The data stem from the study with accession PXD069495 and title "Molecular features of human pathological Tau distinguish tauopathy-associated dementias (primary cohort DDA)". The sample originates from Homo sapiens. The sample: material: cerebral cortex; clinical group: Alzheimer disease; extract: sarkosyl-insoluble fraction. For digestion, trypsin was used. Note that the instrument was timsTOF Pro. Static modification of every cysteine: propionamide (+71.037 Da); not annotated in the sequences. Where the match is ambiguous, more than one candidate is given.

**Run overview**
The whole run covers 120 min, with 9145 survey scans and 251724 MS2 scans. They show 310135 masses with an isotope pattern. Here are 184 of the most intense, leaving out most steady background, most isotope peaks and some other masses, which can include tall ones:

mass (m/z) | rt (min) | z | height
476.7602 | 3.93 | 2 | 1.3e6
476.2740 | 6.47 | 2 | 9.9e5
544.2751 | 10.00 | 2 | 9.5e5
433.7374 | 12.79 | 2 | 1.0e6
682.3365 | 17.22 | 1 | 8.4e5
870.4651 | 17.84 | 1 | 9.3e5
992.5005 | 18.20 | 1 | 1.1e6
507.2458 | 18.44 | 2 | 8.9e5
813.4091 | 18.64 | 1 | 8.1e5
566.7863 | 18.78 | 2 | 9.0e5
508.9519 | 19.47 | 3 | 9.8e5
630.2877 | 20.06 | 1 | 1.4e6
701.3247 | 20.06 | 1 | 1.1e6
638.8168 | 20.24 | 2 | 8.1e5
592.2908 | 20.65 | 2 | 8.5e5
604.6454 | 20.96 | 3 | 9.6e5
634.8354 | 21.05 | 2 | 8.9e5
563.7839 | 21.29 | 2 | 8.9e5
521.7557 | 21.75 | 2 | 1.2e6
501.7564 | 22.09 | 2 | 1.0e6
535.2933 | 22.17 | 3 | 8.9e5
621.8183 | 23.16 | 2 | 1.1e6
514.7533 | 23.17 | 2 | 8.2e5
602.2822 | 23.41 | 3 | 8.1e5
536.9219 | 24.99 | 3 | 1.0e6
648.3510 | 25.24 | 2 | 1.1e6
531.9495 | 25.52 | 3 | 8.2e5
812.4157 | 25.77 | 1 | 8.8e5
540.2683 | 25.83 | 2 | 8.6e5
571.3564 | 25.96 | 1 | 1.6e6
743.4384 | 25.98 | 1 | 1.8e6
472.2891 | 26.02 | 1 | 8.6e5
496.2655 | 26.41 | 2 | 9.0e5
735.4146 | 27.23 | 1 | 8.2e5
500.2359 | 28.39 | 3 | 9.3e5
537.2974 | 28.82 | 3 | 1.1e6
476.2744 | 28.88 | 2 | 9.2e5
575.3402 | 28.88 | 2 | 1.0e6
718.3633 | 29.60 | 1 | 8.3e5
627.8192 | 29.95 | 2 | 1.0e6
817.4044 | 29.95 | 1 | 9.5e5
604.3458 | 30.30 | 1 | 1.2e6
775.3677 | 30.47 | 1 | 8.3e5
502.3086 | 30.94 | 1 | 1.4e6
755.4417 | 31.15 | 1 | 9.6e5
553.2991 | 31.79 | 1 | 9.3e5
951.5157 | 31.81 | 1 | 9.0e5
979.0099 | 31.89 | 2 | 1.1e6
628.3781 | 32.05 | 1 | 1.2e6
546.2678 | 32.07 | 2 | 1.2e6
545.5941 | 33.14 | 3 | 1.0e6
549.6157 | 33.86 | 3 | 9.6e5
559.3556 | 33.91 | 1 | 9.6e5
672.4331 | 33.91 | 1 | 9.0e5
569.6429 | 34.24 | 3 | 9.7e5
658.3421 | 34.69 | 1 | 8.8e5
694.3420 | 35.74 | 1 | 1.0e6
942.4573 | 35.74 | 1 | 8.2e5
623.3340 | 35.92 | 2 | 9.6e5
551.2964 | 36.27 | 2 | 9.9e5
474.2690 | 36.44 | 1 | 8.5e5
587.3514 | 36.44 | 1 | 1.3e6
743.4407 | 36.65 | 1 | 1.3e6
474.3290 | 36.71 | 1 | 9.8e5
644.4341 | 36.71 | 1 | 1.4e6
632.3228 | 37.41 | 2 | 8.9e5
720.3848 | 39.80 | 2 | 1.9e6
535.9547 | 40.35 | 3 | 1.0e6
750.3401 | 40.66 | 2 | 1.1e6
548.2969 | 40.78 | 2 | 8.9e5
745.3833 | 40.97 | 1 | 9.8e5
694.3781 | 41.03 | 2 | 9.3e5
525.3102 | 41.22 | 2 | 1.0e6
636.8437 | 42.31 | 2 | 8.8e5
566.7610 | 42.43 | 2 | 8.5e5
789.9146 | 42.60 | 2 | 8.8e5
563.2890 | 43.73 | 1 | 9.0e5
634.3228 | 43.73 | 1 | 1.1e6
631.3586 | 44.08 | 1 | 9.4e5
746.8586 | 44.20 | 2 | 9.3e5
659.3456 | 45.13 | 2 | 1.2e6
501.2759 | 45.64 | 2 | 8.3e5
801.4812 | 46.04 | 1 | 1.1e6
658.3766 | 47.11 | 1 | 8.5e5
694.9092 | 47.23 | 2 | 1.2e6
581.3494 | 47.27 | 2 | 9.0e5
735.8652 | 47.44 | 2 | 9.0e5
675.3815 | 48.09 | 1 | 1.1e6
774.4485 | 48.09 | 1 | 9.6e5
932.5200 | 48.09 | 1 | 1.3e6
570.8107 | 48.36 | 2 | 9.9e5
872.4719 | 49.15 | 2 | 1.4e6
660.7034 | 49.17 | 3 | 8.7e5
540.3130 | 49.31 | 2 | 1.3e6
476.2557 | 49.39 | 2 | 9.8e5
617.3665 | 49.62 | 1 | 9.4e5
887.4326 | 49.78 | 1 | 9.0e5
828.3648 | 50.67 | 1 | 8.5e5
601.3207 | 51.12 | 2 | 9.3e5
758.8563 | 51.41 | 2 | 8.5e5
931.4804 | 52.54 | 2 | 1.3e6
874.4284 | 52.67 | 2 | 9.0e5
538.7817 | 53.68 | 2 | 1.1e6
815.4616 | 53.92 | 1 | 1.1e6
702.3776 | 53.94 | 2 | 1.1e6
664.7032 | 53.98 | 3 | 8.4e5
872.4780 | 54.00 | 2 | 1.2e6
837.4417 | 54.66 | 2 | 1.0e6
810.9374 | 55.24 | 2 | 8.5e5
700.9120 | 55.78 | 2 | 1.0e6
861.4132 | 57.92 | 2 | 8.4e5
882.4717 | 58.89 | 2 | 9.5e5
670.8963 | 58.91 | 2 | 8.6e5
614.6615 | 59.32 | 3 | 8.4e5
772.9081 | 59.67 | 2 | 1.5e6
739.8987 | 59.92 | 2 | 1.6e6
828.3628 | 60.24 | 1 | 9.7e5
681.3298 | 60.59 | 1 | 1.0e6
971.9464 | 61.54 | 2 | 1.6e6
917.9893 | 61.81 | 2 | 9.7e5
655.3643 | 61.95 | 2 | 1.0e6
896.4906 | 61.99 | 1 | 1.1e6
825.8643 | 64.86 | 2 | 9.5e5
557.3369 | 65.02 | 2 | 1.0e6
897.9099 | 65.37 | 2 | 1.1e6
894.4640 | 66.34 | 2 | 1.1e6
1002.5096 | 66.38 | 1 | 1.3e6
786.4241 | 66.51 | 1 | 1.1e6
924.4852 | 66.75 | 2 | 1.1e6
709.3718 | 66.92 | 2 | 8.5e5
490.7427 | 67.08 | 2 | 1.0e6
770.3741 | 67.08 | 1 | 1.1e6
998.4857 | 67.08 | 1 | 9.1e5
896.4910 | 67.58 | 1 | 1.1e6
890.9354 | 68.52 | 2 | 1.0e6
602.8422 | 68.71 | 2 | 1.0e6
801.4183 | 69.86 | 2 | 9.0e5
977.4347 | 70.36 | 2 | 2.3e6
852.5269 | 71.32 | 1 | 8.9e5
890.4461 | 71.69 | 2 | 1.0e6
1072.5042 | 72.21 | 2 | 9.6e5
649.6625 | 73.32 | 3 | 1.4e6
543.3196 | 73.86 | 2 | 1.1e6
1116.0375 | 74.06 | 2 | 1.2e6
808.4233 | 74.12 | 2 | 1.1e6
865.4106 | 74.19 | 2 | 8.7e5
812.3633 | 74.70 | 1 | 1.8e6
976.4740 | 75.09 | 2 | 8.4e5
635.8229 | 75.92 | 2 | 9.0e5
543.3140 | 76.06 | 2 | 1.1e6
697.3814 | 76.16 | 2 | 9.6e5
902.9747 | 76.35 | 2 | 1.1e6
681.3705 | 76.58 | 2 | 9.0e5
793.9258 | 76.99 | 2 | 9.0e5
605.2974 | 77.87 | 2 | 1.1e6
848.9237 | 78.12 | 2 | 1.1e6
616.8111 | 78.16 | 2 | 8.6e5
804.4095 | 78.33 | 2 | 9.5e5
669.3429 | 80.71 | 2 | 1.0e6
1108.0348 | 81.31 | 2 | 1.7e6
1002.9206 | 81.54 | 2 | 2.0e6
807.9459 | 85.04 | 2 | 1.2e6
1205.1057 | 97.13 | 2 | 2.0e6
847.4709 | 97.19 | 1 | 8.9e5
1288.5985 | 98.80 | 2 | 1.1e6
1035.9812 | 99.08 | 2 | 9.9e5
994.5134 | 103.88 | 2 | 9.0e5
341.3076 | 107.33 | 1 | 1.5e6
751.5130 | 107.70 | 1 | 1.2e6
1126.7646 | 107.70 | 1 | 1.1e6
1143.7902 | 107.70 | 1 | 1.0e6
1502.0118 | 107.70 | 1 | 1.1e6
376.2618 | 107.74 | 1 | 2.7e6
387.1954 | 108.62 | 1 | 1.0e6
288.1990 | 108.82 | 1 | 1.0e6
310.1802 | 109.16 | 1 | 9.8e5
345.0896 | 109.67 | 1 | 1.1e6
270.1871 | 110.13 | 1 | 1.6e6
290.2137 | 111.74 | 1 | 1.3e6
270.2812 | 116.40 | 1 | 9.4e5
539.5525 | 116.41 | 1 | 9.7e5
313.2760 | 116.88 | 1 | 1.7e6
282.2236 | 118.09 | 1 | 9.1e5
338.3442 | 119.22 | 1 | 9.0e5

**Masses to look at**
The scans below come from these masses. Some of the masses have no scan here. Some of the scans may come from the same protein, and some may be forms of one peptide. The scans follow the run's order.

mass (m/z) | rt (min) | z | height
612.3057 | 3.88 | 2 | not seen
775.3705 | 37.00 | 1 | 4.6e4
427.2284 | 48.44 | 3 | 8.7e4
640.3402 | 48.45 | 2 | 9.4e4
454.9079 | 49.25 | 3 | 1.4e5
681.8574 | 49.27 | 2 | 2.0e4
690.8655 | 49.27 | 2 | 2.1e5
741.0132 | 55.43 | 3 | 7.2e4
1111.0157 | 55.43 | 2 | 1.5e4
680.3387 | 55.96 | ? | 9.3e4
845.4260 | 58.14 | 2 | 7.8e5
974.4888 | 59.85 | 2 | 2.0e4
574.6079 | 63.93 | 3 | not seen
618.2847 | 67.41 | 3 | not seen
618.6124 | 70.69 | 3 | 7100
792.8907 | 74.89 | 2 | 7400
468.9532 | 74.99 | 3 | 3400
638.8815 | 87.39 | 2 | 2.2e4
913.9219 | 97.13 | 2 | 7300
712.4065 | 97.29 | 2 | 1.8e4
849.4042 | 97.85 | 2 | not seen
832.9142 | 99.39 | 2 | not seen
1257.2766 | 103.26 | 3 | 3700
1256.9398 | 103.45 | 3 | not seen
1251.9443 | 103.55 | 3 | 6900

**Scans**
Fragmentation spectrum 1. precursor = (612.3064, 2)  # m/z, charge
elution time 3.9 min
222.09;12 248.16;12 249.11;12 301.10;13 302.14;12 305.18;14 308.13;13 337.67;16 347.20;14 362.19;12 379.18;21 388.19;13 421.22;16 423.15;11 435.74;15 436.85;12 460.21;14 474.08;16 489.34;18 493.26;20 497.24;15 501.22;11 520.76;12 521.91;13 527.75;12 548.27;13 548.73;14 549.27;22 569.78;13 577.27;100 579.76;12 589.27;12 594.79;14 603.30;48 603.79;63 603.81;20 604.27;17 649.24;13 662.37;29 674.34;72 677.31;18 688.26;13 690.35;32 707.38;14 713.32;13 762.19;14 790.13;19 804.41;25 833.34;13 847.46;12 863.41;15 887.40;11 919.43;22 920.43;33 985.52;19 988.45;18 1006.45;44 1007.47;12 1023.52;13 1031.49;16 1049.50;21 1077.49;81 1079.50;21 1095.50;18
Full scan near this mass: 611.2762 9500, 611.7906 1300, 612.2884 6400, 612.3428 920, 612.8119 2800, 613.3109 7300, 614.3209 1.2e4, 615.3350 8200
Candidates:
#1 REYQLNDSAK | 98%
From: Guanine nucleotide-binding protein G(o) subunit alpha (GNAO1, P09471)
Marked peaks: 305.18: y3+, 421.22: a3+, 460.21: b7++, 577.27: b4+, 603.30: prec-H2O++, 603.79: prec-NH3++, 690.35: b5+, 804.41: b6+, 919.43: b7+, 920.43: y8-H2O+, 988.45: b8-H2O+, 1006.45: b8+, 1049.50: y9-H2O+, 1077.49: b9+

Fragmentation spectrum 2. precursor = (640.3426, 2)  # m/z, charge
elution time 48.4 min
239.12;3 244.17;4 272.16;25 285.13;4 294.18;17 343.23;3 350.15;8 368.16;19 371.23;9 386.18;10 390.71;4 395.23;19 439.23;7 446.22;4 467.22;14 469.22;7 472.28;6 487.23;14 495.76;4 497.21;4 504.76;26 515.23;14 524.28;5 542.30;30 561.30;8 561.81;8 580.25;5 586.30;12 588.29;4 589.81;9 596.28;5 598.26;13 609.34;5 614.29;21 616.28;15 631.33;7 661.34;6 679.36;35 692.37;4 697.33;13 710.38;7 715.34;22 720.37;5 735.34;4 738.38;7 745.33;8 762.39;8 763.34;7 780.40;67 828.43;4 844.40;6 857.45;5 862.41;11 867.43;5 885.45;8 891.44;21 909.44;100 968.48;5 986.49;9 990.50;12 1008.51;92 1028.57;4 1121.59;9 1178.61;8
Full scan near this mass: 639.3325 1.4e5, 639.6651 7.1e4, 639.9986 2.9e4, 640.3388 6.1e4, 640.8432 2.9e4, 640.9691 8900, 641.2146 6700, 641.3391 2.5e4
Candidates:
#1 TGIVETHFTFK | 99%
From: Guanine nucleotide-binding protein G(o) subunit alpha (GNAO1, P09471) (or a close relative)
Marked peaks: 239.12: int. TH, 244.17: a3+, 272.16: b3+, 285.13: int. HF, 294.18: y2+, 343.23: a4+, 368.16: int. ETH, 371.23: b4+, 386.18: int. THF, 390.71: y6++, 395.23: y3+, 446.22: y7-H2O++, 467.22: int. VETH, 487.23: int. THFT, 495.76: y8-H2O++, 504.76: y8++, 515.23: int. ETHF, 524.28: y4-H2O+, 542.30: y4+, 561.30: y9++, 561.81: y9++ iso1, 589.81: y10++, 631.33: prec-H2O++, 661.34: y5-H2O+, 679.36: y5+, 710.38: a7+, 720.37: b7-H2O+, 738.38: b7+, 762.39: y6-H2O+, 780.40: y6+, 857.45: a8+, 867.43: b8-H2O+, 885.45: b8+, 891.44: y7-H2O+, 909.44: y7+, 968.48: b9-H2O+, 986.49: b9+, 990.50: y8-H2O+, 1008.51: y8+, 1121.59: y9+, 1178.61: y10+

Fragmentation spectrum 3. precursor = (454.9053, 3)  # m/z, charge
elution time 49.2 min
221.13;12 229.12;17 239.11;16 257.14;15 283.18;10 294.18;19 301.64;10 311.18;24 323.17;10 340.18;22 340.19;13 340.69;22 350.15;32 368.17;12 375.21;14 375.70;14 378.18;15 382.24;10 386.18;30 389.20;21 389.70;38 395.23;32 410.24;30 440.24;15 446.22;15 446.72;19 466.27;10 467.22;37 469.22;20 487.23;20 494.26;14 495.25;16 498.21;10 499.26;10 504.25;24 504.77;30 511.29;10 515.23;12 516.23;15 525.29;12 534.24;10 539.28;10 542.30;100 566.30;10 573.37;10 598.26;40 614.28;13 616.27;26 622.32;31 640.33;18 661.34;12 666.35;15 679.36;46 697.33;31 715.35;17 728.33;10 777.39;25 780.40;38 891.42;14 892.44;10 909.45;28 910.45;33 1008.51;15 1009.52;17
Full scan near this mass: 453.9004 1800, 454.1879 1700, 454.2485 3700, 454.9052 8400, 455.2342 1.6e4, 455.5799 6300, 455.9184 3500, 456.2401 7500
Candidates: unassigned

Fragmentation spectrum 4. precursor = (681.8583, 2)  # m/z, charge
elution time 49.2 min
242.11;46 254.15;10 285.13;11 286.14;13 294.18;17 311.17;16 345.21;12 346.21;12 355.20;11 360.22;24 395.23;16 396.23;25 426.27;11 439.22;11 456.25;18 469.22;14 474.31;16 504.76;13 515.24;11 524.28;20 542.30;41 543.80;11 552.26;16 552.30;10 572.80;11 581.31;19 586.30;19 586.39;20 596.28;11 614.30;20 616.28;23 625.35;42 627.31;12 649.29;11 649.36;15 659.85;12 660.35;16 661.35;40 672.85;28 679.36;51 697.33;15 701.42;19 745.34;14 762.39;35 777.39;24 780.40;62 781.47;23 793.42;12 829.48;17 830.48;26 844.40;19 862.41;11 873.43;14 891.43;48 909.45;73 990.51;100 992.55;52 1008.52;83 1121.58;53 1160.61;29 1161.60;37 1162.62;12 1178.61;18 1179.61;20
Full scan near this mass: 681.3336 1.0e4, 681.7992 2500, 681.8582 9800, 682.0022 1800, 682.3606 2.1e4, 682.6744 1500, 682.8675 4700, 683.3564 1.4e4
Candidates:
#1 T[-18.0106]TGIVETHFTFK | 35%
#2 TT[-18.0106]GIVETHFTFK | 35%
#3 TTGIVET[-18.0106]HFTFK | 10%
#4 TTGIVE[-18.0106]THFTFK | 5%
#5 anything else | 15%
Same sequence; the site is what is uncertain.
From: Guanine nucleotide-binding protein G(o) subunit alpha (GNAO1, P09471) (or a close relative)
Marked peaks (first sequence): 242.11: b3+, 285.13: int. HF, 294.18: y2+, 355.20: b4+, 395.23: y3+, 504.76: y8++, 524.28: y4-H2O+, 542.30: y4+, 552.30: y9-H2O++, 661.35: y5-H2O+, 672.85: prec-H2O++, 679.36: y5+, 762.39: y6-H2O+, 780.40: y6+, 891.43: y7-H2O+, 909.45: y7+, 990.51: y8-H2O+, 1008.52: y8+, 1160.61: y10-H2O+, 1161.60: y10-NH3+, 1178.61: y10+, 1179.61: y10+ iso1

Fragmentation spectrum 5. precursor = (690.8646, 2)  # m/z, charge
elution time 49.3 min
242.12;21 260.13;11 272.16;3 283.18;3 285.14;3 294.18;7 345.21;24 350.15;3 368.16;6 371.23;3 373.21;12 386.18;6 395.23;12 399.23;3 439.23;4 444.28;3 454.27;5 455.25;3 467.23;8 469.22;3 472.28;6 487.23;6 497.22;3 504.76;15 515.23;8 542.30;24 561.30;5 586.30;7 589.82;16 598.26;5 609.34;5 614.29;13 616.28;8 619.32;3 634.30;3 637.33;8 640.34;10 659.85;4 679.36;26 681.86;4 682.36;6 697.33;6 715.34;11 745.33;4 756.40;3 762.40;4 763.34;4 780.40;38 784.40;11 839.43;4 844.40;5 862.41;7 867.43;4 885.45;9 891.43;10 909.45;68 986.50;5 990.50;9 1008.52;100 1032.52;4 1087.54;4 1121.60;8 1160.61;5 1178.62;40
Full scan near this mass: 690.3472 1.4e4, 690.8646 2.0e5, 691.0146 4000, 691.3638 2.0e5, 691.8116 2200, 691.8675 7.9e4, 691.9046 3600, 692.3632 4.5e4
Relative to scan 2, this peptide measures about 101.04 Da heavier. Recurring here: scan 2's y6+, y7+, y8+, y8++, y9+, y9++, y10+ and y10++. Shifted by that mass: scan 2's b3+ to 373.21 (b4+ here), b4+ to 472.28 (b5+ here), b7+ to 839.43 (b8+ here), b8+ to 986.50 (b9+ here), b9+ to 1087.54 (b10+ here).
Candidates:
#1 TTGIVETHFTFK | 99%
From: Guanine nucleotide-binding protein G(o) subunit alpha (GNAO1, P09471) (or a close relative)
Marked peaks: 242.12: b3-H2O+, 260.13: b3+, 272.16: int. TGI, 285.14: int. HF, 294.18: y2+, 345.21: a4+, 368.16: int. ETH, 373.21: b4+, 386.18: int. THF, 395.23: y3+, 399.23: int. GIVE, 444.28: a5+, 454.27: b5-H2O+, 467.23: int. VETH, 472.28: b5+, 487.23: int. THFT, 504.76: y8++, 515.23: int. ETHF, 542.30: y4+, 561.30: y9++, 589.82: y10++, 640.34: y11++, 679.36: y5+, 681.86: prec-H2O++, 682.36: prec-H2O++ iso1, 762.40: y6-H2O+, 780.40: y6+, 839.43: b8+, 891.43: y7-H2O+, 909.45: y7+, 986.50: b9+, 990.50: y8-H2O+, 1008.52: y8+, 1087.54: b10+, 1121.60: y9+, 1160.61: y10-H2O+, 1178.62: y10+

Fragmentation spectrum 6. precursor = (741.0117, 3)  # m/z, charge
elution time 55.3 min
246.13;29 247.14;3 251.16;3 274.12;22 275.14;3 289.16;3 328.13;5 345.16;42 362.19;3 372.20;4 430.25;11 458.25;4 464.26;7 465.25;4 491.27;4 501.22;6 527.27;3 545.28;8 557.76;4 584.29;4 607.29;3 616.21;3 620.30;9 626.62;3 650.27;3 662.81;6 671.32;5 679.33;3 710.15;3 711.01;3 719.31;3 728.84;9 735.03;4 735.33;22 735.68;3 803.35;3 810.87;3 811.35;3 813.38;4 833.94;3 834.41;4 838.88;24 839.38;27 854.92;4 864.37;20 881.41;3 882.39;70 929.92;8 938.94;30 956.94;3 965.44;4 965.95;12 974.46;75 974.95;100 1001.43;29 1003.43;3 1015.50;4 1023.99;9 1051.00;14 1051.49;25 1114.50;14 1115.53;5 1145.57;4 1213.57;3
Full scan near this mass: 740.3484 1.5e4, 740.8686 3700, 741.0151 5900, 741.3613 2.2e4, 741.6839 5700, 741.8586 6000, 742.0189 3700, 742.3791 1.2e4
Candidates:
#1 CVALSGYDQVLHEDETTNR | 99%
From: Guanine nucleotide-binding protein G(o) subunit alpha (GNAO1, P09471)
Marked peaks: 246.13: y4++, 274.12: b2+, 289.16: y2+, 345.16: b3+, 372.20: y3-H2O+, 430.25: a4+, 458.25: b4+, 491.27: y4+, 501.22: y8++, 527.27: b5-H2O+, 545.28: b5+, 557.76: y9++, 584.29: b6-H2O+, 607.29: y10++, 620.30: y5+, 662.81: y11-NH3++, 671.32: y11++, 679.33: b12++, 728.84: y12++, 735.33: y6+, 838.88: y14++, 839.38: y14++ iso1, 864.37: y7+, 882.39: y15++, 929.92: y16-H2O++, 938.94: y16++, 965.44: y17-H2O++, 965.95: y17-NH3++, 974.46: y17++, 974.95: y17++ iso1, 1001.43: y8+, 1023.99: y18++, 1114.50: y9+, 1213.57: y10+

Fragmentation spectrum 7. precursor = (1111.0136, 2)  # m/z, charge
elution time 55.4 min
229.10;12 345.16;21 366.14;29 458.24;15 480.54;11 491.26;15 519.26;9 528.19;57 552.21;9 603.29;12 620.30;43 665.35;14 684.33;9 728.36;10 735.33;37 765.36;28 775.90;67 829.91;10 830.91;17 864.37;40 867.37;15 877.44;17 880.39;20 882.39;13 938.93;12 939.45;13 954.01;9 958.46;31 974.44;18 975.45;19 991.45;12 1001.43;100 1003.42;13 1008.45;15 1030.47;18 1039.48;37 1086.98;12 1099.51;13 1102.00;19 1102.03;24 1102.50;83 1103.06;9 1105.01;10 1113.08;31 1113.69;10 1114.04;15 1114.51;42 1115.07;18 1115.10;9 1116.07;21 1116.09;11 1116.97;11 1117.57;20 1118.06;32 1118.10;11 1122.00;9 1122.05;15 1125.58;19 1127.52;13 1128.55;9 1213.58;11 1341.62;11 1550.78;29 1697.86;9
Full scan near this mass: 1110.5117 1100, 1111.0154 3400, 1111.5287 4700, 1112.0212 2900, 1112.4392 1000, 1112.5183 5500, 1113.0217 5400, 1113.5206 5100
The same neutral mass as scan 6, in a different charge state and at about the same time. The peaks in common include that scan's y6+, y7+, y8+, y9+, y10+, y15++, y16++ and y17++.
Candidates:
#1 CVALSGYDQVLHEDETTNR | 99%
From: Guanine nucleotide-binding protein G(o) subunit alpha (GNAO1, P09471)
Marked peaks: 345.16: b3+, 458.24: b4+, 491.26: y4+, 620.30: y5+, 735.33: y6+, 765.36: b7+, 864.37: y7+, 880.39: b8+, 882.39: y15++, 938.93: y16++, 974.44: y17++, 1001.43: y8+, 1008.45: b9+, 1102.00: prec-H2O++, 1102.50: prec-NH3++, 1114.51: y9+, 1213.58: y10+, 1341.62: y11+

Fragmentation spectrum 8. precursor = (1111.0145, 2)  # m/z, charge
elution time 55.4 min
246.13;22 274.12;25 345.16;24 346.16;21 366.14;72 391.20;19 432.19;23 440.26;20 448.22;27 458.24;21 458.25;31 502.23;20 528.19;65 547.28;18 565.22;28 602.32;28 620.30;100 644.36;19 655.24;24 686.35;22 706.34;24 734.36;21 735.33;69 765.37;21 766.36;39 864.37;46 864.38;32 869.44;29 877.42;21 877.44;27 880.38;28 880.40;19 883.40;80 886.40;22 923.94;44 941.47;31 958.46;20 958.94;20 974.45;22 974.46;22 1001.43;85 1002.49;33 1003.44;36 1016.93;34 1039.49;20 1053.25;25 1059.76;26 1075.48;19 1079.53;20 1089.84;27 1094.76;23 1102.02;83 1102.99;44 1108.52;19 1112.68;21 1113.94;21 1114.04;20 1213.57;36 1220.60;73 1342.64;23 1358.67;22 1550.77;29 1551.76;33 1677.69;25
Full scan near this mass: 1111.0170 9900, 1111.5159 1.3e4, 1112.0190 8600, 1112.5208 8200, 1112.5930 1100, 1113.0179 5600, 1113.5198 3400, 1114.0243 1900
The same neutral mass as scan 6, at another charge and at about the same time. Recurring here: scan 6's b3+, b4+, y5+, y6+, y7+, y8+, y10+ and y17++.
Candidates:
#1 CVALSGYDQVLHEDETTNR | 99%
From: Guanine nucleotide-binding protein G(o) subunit alpha (GNAO1, P09471)
Marked peaks: 246.13: a2+, 274.12: b2+, 345.16: b3+, 458.25: b4+, 620.30: y5+, 735.33: y6+, 765.37: b7+, 864.37: y7+, 880.38: b8+, 974.45: y17++, 1001.43: y8+, 1102.02: prec-H2O++, 1213.57: y10+, 1220.60: b11+

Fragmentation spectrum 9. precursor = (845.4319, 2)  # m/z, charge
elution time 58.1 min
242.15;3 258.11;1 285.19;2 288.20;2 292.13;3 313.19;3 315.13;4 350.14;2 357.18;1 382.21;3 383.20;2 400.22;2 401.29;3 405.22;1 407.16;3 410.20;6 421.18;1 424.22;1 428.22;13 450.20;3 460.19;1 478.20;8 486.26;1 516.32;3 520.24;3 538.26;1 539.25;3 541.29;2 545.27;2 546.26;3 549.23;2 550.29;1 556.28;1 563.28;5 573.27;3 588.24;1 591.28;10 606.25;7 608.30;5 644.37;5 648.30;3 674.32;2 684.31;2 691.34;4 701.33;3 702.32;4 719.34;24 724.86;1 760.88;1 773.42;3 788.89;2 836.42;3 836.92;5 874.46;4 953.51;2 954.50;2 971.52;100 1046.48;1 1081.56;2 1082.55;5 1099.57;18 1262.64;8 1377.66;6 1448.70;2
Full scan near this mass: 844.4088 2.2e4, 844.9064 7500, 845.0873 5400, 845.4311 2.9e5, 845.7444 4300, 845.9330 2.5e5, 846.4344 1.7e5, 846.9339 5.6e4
Candidates:
#1 IGAADYQPTEQDILR | 99%
From: Guanine nucleotide-binding protein G(o) subunit alpha (GNAO1, P09471)
Marked peaks: 242.15: b3+, 258.11: int. EQ, 285.19: a4+, 288.20: y2+, 292.13: int. YQ, 313.19: b4+, 315.13: int. GAAD, 350.14: int. ADY, 357.18: int. QDI, 400.22: a5+, 401.29: y3+, 407.16: int. DYQ, 410.20: b5-H2O+, 421.18: int. AADY, 428.22: b5+, 478.20: int. ADYQ, 486.26: y8++, 516.32: y4+, 541.29: y9-H2O++, 550.29: y9++, 563.28: a6+, 573.27: b6-H2O+, 591.28: b6+, 644.37: y5+, 691.34: a7+, 701.33: b7-H2O+, 702.32: b7-NH3+, 719.34: b7+, 724.86: y12++, 773.42: y6+, 788.89: y14++, 836.42: prec-H2O++, 836.92: prec-NH3++, 874.46: y7+, 953.51: y8-H2O+, 954.50: y8-NH3+, 971.52: y8+, 1046.48: b10+, 1081.56: y9-H2O+, 1082.55: y9-NH3+, 1099.57: y9+, 1262.64: y10+, 1377.66: y11+, 1448.70: y12+

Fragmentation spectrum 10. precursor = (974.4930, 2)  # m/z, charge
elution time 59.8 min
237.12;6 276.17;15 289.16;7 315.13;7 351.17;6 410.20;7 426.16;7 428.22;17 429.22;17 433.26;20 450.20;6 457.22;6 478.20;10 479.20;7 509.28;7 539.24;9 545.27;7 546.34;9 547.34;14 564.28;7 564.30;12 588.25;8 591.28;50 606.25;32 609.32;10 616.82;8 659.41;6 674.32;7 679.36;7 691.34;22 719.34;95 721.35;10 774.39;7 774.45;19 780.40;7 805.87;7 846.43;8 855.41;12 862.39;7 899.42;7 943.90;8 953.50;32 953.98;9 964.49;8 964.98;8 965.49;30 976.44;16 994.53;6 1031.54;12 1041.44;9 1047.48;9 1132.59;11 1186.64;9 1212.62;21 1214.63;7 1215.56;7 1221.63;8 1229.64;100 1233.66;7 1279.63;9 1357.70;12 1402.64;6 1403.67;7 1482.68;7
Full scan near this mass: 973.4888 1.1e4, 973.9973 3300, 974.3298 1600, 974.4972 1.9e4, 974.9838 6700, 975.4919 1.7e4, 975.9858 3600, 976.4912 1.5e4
Compared with scan 9, this peptide measures about 258.12 Da heavier. The peaks in common include that scan's b5+, b6+ and b7+. Shifted by that mass: that scan's y4+ to 774.45 (y6+ here), y6+ to 1031.54 (y8+ here), y7+ to 1132.59 (y9+ here), y8+ to 1229.64 (y10+ here), y9+ to 1357.70 (y11+ here).
Candidates:
#1 IGAADYQPTEQDILR[+0.9840]TR | 90%
From: Guanine nucleotide-binding protein G(o) subunit alpha (GNAO1, P09471)
Marked peaks: 276.17: y2+, 315.13: int. GAAD, 410.20: b5-H2O+, 428.22: b5+, 433.26: y3+, 478.20: int. ADYQ, 546.34: y4+, 591.28: b6+, 679.36: y11++, 691.34: a7+, 719.34: b7+, 774.45: y6+, 899.42: b9-H2O+, 965.49: prec-H2O++, 1031.54: y8+, 1132.59: y9+, 1212.62: y10-NH3+, 1229.64: y10+, 1357.70: y11+, 1402.64: b13+

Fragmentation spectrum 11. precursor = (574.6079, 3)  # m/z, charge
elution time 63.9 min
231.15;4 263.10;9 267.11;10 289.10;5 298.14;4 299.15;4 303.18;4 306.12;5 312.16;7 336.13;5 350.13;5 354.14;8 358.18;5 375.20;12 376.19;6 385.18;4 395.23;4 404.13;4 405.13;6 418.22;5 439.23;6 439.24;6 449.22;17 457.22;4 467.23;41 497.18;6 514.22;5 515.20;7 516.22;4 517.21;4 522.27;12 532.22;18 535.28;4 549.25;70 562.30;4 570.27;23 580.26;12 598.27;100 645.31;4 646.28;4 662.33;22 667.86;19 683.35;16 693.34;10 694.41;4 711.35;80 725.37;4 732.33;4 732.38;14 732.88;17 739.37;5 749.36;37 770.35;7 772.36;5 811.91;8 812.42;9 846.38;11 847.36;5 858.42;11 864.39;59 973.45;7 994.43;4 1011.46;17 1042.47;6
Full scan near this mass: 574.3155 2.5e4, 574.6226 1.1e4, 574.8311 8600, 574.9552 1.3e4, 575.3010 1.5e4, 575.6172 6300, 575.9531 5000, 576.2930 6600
Candidates:
#1 HESLMLFDSICNNK | 99%
From: Guanine nucleotide-binding protein G(o) subunit alpha (GNAO1, P09471)
Marked peaks: 263.10: int. FD, 267.11: b2+, 289.10: int. CN, 336.13: b3-H2O+, 350.13: int. FDS, 354.14: b3+, 358.18: y3-NH3+, 375.20: y3+, 376.19: int. LFD, 439.23: a4+, 449.22: b4-H2O+, 467.23: b4+, 516.22: int. ICNN, 532.22: y4-NH3+, 549.25: y4+, 570.27: a5+, 580.26: b5-H2O+, 598.27: b5+, 645.31: y5-NH3+, 662.33: y5+, 683.35: a6+, 693.34: b6-H2O+, 711.35: b6+, 732.33: y6-NH3+, 749.36: y6+, 846.38: y7-H2O+, 847.36: y7-NH3+, 858.42: b7+, 864.39: y7+, 973.45: b8+, 994.43: y8-NH3+, 1011.46: y8+, 1042.47: b9-H2O+

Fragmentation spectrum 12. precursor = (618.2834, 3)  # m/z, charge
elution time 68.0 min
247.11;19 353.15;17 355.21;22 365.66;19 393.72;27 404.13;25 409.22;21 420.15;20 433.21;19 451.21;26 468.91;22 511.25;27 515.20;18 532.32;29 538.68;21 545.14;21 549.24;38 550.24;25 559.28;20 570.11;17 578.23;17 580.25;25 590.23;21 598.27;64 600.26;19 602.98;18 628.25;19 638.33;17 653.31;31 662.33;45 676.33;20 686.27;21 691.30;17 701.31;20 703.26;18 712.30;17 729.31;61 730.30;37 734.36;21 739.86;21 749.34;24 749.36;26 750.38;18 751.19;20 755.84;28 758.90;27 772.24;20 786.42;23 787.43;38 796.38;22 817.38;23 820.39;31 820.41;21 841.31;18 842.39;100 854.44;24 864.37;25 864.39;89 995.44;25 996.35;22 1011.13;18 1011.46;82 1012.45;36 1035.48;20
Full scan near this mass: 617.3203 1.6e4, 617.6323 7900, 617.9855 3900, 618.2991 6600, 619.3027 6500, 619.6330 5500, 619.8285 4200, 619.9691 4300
Against scan 11, this peptide measures about 131.03 Da heavier. The peaks in common include that scan's y4+, y5+, y6+, y7+ and y8+. Moved by the same mass: scan 11's b4+ to 598.27 (b5+ here), b5+ to 729.31 (b6+ here), b6+ to 842.39 (b7+ here).
Candidates:
#1 MHESLMLFDSICNNK | 99%
From: Guanine nucleotide-binding protein G(o) subunit alpha (GNAO1, P09471)
Marked peaks: 549.24: y4+, 580.25: b5-H2O+, 598.27: b5+, 662.33: y5+, 676.33: y11-NH3++, 701.31: a6+, 729.31: b6+, 749.36: y6+, 842.39: b7+, 864.39: y7+, 1011.46: y8+

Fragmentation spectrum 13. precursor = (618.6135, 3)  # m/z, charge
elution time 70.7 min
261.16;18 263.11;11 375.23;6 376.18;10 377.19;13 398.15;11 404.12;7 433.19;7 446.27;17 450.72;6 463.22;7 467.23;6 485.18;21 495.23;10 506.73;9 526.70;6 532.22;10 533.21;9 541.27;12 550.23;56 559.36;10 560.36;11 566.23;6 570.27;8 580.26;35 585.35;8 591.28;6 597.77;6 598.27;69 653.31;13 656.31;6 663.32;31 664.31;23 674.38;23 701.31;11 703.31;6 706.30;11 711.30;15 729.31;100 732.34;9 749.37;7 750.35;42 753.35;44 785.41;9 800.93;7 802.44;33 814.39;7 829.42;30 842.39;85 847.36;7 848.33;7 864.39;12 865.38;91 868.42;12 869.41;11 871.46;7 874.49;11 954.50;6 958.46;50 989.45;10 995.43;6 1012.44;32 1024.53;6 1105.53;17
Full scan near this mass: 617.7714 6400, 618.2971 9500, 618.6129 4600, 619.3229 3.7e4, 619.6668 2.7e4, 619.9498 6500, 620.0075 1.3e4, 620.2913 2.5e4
Relative to scan 12, this peptide measures about 0.99 Da heavier. Shared peaks include scan 12's b5+, b6+ and b7+. Shifted by that mass: that scan's y4+ to 550.23, y5+ to 663.32, y6+ to 750.35, y7+ to 865.38, y8+ to 1012.44.
Candidates:
#1 MHESLMLFDSICN[+0.9840]NK | 90%
#2 MHESLMLFDSICNN[+0.9840]K | 10%
Same sequence; the site is what is uncertain.
From: Guanine nucleotide-binding protein G(o) subunit alpha (GNAO1, P09471)
Marked peaks (first sequence): 261.16: y2+, 263.11: int. FD, 376.18: y3+, 398.15: b3+, 404.12: int. CN[+0.9840]N, 433.19: y7++, 463.22: int. LFDS, 467.23: int. HESL, 485.18: b4+, 506.73: y8++, 532.22: y4-H2O+, 533.21: y4-NH3+, 550.23: y4+, 570.27: a5+, 580.26: b5-H2O+, 598.27: b5+, 663.32: y5+, 701.31: a6+, 711.30: b6-H2O+, 729.31: b6+, 732.34: y6-H2O+, 750.35: y6+, 814.39: a7+, 842.39: b7+, 847.36: y7-H2O+, 865.38: y7+, 989.45: b8+, 995.43: y8-NH3+, 1012.44: y8+

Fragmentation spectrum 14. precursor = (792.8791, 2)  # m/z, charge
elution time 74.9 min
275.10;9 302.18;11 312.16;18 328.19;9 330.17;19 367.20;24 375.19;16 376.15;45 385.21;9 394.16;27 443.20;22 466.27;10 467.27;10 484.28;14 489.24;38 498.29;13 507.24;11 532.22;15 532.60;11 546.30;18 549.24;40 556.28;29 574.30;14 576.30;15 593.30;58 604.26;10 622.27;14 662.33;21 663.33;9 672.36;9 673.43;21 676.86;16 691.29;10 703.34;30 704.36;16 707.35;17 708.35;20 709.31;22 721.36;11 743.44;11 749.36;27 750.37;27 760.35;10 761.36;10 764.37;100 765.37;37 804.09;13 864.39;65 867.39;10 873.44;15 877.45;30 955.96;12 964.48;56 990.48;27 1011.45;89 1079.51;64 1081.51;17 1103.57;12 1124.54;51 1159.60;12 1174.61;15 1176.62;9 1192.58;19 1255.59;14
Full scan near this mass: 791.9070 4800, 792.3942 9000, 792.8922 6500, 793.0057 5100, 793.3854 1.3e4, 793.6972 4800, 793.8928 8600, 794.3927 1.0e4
Relative to scan 11, the neutral mass is about 137.06 Da lighter. Shared peaks include scan 11's y4+, y5+, y6+, y7+ and y8+. Moved by the same mass: that scan's b4+ to 330.17 (b3+ here), b6+ to 574.30 (b5+ here), b7+ to 721.36 (b6+ here).
Candidates:
#1 ESLMLFDSICNNK | 99%
From: Guanine nucleotide-binding protein G(o) subunit alpha (GNAO1, P09471)
Marked peaks: 302.18: a3+, 312.16: b3-H2O+, 330.17: b3+, 375.19: y6++, 443.20: b4-H2O+, 532.22: y4-NH3+, 546.30: a5+, 549.24: y4+, 556.28: b5-H2O+, 574.30: b5+, 662.33: y5+, 703.34: b6-H2O+, 721.36: b6+, 749.36: y6+, 864.39: y7+, 1011.45: y8+, 1124.54: y9+, 1255.59: y10+

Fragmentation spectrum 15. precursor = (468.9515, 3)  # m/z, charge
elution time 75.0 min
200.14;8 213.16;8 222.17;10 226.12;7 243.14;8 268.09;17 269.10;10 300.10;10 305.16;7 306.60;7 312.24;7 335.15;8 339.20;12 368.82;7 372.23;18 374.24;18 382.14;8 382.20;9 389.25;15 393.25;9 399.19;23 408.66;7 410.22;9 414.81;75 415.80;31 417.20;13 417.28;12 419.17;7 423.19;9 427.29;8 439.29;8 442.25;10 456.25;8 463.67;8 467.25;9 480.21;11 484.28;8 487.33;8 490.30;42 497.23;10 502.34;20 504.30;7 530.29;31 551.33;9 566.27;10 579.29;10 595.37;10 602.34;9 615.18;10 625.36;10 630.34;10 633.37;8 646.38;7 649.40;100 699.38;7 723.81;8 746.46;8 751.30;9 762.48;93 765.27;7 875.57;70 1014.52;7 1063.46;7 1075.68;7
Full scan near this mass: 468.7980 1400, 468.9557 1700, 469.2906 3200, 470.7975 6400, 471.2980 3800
Candidates:
#1 IDTSIILFLNKK | 99%
From: Guanine nucleotide-binding protein G(o) subunit alpha (GNAO1, P09471)
Marked peaks: 243.14: int. NK, 372.23: y3-NH3+, 374.24: int. ILF, 389.25: y3+, 399.19: b4-H2O+, 417.20: b4+, 427.29: int. SIIL, 487.33: int. IILF, 502.34: y4+, 530.29: b5+, 625.36: b6-H2O+, 646.38: y11++, 649.40: y5+, 762.48: y6+, 875.57: y7+, 1075.68: y9+

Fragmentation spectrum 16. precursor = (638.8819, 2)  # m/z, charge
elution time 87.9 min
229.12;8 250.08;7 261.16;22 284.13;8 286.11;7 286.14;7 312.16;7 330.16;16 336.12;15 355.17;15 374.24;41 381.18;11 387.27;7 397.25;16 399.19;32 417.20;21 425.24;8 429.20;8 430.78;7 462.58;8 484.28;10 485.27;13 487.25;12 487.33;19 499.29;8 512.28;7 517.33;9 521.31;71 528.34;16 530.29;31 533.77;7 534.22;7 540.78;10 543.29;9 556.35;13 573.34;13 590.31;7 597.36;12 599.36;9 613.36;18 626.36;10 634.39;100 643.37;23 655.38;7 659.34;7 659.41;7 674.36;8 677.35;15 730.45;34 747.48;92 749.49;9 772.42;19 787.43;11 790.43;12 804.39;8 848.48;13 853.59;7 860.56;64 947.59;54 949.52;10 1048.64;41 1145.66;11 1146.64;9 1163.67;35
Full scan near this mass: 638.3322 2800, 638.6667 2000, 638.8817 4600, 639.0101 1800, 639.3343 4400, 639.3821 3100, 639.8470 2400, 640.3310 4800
Compared with scan 15, this peptide measures about 128.08 Da lighter. The peaks in common include scan 15's b4+ and b5+. Moved by the same mass: that scan's y3+ to 261.16 (y2+ here), y4+ to 374.24 (y3+ here), y5+ to 521.31 (y4+ here), y6+ to 634.39 (y5+ here), y7+ to 747.48 (y6+ here).
Candidates:
#1 IDTSIILFLNK | 99%
From: Guanine nucleotide-binding protein G(o) subunit alpha (GNAO1, P09471)
Marked peaks: 261.16: y2+, 312.16: b3-H2O+, 330.16: b3+, 374.24: y3+, 399.19: b4-H2O+, 417.20: b4+, 430.78: y7++, 487.33: int. IILF, 512.28: b5-H2O+, 521.31: y4+, 530.29: b5+, 573.34: y10-H2O++, 634.39: y5+, 643.37: b6+, 730.45: y6-NH3+, 747.48: y6+, 860.56: y7+, 947.59: y8+, 1048.64: y9+, 1145.66: y10-H2O+, 1146.64: y10-NH3+, 1163.67: y10+

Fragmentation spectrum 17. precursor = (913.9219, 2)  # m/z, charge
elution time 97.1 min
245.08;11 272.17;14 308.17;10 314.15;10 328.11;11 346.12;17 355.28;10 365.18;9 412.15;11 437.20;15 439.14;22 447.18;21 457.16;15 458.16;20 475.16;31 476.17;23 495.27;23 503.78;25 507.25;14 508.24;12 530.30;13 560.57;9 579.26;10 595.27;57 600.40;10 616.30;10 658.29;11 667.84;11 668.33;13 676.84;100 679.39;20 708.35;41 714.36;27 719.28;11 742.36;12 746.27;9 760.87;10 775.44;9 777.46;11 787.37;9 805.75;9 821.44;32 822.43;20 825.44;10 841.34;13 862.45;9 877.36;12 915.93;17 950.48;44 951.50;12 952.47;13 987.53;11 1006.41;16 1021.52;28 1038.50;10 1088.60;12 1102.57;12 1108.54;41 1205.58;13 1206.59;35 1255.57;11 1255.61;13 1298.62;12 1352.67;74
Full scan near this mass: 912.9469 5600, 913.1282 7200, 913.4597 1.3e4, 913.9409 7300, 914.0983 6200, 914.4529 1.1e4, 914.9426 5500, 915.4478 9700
Candidates:
#1 EDTEPFSAELLSAMMR | 99%
From: Guanine nucleotide-binding protein G(o) subunit alpha (GNAO1, P09471)
Marked peaks: 245.08: b2+, 328.11: b3-H2O+, 346.12: b3+, 437.20: y3+, 457.16: b4-H2O+, 475.16: b4+, 508.24: y4+, 595.27: y5+, 667.84: y12-H2O++, 668.33: y12-NH3++, 676.84: y12++, 708.35: y6+, 719.28: b6+, 821.44: y7+, 877.36: b8+, 950.48: y8+, 1006.41: b9+, 1021.52: y9+, 1108.54: y10+, 1255.61: y11+, 1352.67: y12+

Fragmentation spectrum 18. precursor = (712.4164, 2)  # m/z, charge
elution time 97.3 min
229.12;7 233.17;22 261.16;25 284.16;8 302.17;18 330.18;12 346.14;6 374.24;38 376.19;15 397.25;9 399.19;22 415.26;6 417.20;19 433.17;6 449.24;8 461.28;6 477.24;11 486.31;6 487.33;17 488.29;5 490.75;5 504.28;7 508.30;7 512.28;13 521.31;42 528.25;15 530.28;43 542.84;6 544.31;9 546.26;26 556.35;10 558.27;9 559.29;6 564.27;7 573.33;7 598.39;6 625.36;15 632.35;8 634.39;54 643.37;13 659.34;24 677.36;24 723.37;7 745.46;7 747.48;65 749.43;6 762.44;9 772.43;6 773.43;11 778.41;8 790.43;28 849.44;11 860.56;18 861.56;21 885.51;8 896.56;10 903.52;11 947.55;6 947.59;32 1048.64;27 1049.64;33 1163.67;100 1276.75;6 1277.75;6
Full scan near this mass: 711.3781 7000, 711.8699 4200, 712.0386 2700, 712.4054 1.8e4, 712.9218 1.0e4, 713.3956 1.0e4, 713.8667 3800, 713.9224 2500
Against scan 16, the neutral mass is about 147.07 Da heavier. Shared peaks include that scan's y3+, y4+, y5+, y6+, y7+, y8+ and y9+. Moved by the same mass: that scan's b3+ to 477.24 (b4+ here), b4+ to 564.27 (b5+ here), b5+ to 677.36 (b6+ here), b6+ to 790.43 (b7+ here).
Candidates:
#1 FIDTSIILFLNK | 99%
From: Guanine nucleotide-binding protein G(o) subunit alpha (GNAO1, P09471)
Marked peaks: 229.12: int. ID, 233.17: a2+, 261.16: b2+, 302.17: int. TSI, 374.24: y3+, 376.19: b3+, 449.24: a4+, 477.24: b4+, 487.33: int. IILF, 488.29: int. LFLN, 504.28: y4-NH3+, 521.31: y4+, 546.26: b5-H2O+, 564.27: b5+, 573.33: y10-H2O++, 634.39: y5+, 659.34: b6-H2O+, 677.36: b6+, 747.48: y6+, 762.44: a7+, 772.43: b7-H2O+, 790.43: b7+, 860.56: y7+, 885.51: b8-H2O+, 903.52: b8+, 947.59: y8+, 1048.64: y9+, 1049.64: y9+ iso1, 1163.67: b10+, 1276.75: y11+, 1277.75: y11+ iso1

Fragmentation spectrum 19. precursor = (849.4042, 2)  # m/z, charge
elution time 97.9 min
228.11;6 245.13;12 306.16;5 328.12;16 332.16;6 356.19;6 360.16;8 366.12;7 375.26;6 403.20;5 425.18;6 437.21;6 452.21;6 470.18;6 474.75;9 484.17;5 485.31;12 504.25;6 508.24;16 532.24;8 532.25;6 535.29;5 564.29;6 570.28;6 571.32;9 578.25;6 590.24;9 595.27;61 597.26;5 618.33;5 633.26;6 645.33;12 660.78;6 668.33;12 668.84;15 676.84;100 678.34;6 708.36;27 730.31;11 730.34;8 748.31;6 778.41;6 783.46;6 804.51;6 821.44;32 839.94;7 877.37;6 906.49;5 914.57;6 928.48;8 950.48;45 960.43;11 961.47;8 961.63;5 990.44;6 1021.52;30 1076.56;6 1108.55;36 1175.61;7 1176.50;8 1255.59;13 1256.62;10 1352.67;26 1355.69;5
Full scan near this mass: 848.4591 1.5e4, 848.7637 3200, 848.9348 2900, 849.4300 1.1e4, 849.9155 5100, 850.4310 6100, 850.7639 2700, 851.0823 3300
Against scan 17, the neutral mass is about 129.04 Da lighter. The peaks in common include scan 17's y6+, y7+, y8+, y9+, y10+, y11+, y12+ and y12++. Shifted by that mass: that scan's b6+ to 590.24 (b5+ here), b8+ to 748.31 (b7+ here), b9+ to 877.37 (b8+ here).
Candidates:
#1 DTEPFSAELLSAMMR | 99%
From: Guanine nucleotide-binding protein G(o) subunit alpha (GNAO1, P09471)
Marked peaks: 245.13: int. PF, 306.16: y2+, 328.12: b3-H2O+, 403.20: int. PFSA, 437.21: y3+, 508.24: y4+, 532.24: int. PFSAE, 578.25: y5-NH3+, 590.24: b5+, 595.27: y5+, 645.33: int. PFSAEL, 668.33: y12-NH3++, 668.84: y12-NH3++ iso1, 676.84: y12++, 708.36: y6+, 730.31: b7-H2O+, 748.31: b7+, 821.44: y7+, 877.37: b8+, 950.48: y8+, 990.44: b9+, 1021.52: y9+, 1108.55: y10+, 1255.59: y11+, 1352.67: y12+

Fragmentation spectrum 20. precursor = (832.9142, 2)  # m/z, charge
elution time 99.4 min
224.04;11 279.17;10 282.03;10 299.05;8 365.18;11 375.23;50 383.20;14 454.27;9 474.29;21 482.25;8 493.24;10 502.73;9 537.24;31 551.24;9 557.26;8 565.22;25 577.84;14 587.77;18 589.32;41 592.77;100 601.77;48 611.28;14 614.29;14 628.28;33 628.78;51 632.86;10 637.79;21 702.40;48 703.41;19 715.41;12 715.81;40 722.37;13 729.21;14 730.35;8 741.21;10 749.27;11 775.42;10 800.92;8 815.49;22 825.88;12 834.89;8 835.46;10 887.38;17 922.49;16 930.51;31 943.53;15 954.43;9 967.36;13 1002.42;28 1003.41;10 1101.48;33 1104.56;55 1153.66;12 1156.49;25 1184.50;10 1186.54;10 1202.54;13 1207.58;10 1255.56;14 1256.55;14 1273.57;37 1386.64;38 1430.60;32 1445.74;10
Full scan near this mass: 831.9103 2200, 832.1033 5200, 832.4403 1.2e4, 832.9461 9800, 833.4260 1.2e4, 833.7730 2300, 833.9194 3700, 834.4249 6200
Candidates:
#1 WIHCFEDVTAIIF | 99%
From: Guanine nucleotide-binding protein G(o) subunit alpha (GNAO1, P09471)
Marked peaks: 279.17: y2+, 551.24: b8++, 592.77: b9-H2O++, 601.77: b9++, 611.28: b4+, 628.28: b10-H2O++, 628.78: b10-H2O++ iso1, 887.38: b6+, 1002.42: b7+, 1101.48: b8+, 1184.50: b9-H2O+, 1202.54: b9+, 1255.56: b10-H2O+, 1273.57: b10+, 1386.64: b11+

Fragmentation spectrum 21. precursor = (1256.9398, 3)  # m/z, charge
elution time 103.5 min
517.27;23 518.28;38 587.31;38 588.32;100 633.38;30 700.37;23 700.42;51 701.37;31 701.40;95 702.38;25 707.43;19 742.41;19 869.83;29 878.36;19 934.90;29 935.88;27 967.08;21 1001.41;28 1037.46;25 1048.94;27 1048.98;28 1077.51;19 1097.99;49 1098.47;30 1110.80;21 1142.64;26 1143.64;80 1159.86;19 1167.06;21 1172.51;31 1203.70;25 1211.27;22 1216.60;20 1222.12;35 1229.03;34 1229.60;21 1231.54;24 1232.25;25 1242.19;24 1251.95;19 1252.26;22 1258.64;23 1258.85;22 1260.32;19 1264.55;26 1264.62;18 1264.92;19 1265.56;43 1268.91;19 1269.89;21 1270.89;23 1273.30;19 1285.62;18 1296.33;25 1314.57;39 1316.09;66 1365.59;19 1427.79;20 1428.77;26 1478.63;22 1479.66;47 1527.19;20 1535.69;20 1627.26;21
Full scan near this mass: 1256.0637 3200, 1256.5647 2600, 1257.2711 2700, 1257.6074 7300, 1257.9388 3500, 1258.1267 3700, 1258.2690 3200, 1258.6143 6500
Candidates:
#1 EIYCHM[+15.9949]TCATDTNNIQVVFDAVTDIIIANNLR | 90%
From: Guanine nucleotide-binding protein G(o) subunit alpha (GNAO1, P09471)
Marked peaks: 700.42: y6+, 869.83: b14-NH3++, 878.36: b14++, 934.90: b15++, 1097.99: b18++, 1142.64: y10+, 1229.03: b20++, 1264.55: b21++, 1427.79: y13+, 1627.26: b28++

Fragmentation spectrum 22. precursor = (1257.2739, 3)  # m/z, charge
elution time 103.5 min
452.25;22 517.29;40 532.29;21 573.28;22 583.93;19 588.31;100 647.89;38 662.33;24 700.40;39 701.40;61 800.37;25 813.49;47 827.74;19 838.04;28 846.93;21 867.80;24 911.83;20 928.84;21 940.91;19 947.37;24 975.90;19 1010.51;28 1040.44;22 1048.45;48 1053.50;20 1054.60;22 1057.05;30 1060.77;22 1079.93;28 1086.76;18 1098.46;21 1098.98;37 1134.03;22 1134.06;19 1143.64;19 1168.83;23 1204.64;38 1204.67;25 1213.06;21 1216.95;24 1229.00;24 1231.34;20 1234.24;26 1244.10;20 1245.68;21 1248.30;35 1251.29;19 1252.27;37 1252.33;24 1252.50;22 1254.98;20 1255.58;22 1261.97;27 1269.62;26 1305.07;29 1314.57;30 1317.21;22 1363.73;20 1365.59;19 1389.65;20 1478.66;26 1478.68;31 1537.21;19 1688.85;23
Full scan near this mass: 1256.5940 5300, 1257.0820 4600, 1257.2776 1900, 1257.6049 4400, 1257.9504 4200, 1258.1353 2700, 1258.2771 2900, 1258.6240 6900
Candidates:
#1 EIYCHM[+15.9949]TCATDTNNIQVVFDAVTDIIIANNLR[+0.9840] | 55%
#2 anything else | 45%
From: Guanine nucleotide-binding protein G(o) subunit alpha (GNAO1, P09471), if the peptide is right
Marked peaks: 588.31: y5+, 701.40: y6+, 947.37: b7-H2O+, 1048.45: b17++, 1143.64: y10+, 1305.07: b22-H2O++, 1478.66: b25++

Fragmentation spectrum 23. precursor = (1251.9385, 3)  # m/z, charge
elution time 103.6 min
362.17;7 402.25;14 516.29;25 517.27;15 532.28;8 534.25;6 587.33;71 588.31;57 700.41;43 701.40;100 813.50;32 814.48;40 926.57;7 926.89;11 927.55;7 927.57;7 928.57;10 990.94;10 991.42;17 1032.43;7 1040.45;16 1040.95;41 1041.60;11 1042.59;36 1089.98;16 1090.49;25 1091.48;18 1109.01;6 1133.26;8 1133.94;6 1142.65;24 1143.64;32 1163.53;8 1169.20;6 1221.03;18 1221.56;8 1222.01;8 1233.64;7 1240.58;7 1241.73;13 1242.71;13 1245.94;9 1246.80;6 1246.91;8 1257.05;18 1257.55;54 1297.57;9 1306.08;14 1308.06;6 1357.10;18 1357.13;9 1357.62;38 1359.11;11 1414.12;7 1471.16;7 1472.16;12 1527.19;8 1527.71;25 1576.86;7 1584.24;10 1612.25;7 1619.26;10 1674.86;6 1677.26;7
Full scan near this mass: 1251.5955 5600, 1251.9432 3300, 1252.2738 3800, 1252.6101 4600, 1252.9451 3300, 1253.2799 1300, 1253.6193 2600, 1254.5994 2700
Candidates:
#1 EIYCHMTCATDTNNIQVVFDAVTDIIIAN[+0.9840]NLR | 70%
#2 EIYCHMTCATDTNNIQVVFDAVTDIIIANN[+0.9840]LR | 5%
#3 anything else | 25%
Same sequence; the site is what is uncertain.
From: Guanine nucleotide-binding protein G(o) subunit alpha (GNAO1, P09471), if the peptide is right
Marked peaks (first sequence): 362.17: int. VFD, 402.25: y3+, 517.27: y4+, 588.31: y5+, 701.40: y6+, 814.48: y7+, 926.89: b15++, 927.55: y8+, 1040.45: b17++, 1042.59: y9+, 1089.98: b18++, 1090.49: b18++ iso1, 1143.64: y10+, 1163.53: b19++, 1221.03: b20++, 1242.71: y11+, 1245.94: prec-H2O+++, 1297.57: b22-NH3++, 1306.08: b22++, 1414.12: b24++, 1527.19: b26++, 1527.71: b26++ iso1, 1619.26: b28++

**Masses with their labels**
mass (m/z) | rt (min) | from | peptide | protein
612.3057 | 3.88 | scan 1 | REYQLNDSAK | GNAO1
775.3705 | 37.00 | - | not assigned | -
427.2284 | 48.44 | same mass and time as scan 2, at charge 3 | TGIVETHFTFK | GNAO1 (or a close relative)
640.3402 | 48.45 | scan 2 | TGIVETHFTFK | GNAO1 (or a close relative)
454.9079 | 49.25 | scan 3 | not assigned | -
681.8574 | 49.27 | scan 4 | T[-18.0106]TGIVETHFTFK (site uncertain) | GNAO1 (or a close relative)
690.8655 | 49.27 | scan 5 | TTGIVETHFTFK | GNAO1 (or a close relative)
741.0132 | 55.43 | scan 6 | CVALSGYDQVLHEDETTNR | GNAO1
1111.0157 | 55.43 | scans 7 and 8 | CVALSGYDQVLHEDETTNR | GNAO1
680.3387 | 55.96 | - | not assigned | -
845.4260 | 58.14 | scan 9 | IGAADYQPTEQDILR | GNAO1
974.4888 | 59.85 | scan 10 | IGAADYQPTEQDILR[+0.9840]TR | GNAO1
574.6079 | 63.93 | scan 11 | HESLMLFDSICNNK | GNAO1
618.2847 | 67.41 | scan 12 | MHESLMLFDSICNNK | GNAO1
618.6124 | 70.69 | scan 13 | MHESLMLFDSICN[+0.9840]NK (site uncertain) | GNAO1
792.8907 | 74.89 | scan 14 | ESLMLFDSICNNK | GNAO1
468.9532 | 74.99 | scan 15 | IDTSIILFLNKK | GNAO1
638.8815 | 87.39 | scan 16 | IDTSIILFLNK | GNAO1
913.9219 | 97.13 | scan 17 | EDTEPFSAELLSAMMR | GNAO1
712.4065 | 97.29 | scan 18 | FIDTSIILFLNK | GNAO1
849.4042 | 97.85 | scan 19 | DTEPFSAELLSAMMR | GNAO1
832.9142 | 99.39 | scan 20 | WIHCFEDVTAIIF | GNAO1
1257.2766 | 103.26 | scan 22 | EIYCHM[+15.9949]TCATDTNNIQVVFDAVTDIIIANNLR[+0.9840] (uncertain) | GNAO1, if the peptide is right
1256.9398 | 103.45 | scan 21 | EIYCHM[+15.9949]TCATDTNNIQVVFDAVTDIIIANNLR | GNAO1
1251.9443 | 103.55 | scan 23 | EIYCHMTCATDTNNIQVVFDAVTDIIIAN[+0.9840]NLR (uncertain) | GNAO1, if the peptide is right

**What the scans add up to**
- Scans 1, 2, 4, 5, 6, 7, 8, 9, 10, 11, 12, 13, 14, 15, 16, 17, 18, 19, 20 and 21: 16 peptides of Guanine nucleotide-binding protein G(o) subunit alpha (GNAO1, P09471). These scans cover residues 115-130, 145-154, 163-179, 182-193, 212-258, 260-272 and 318-349 of its 354 residues. 2 of the peptides could also come from a close relative. Scans 22 and 23 may belong here too.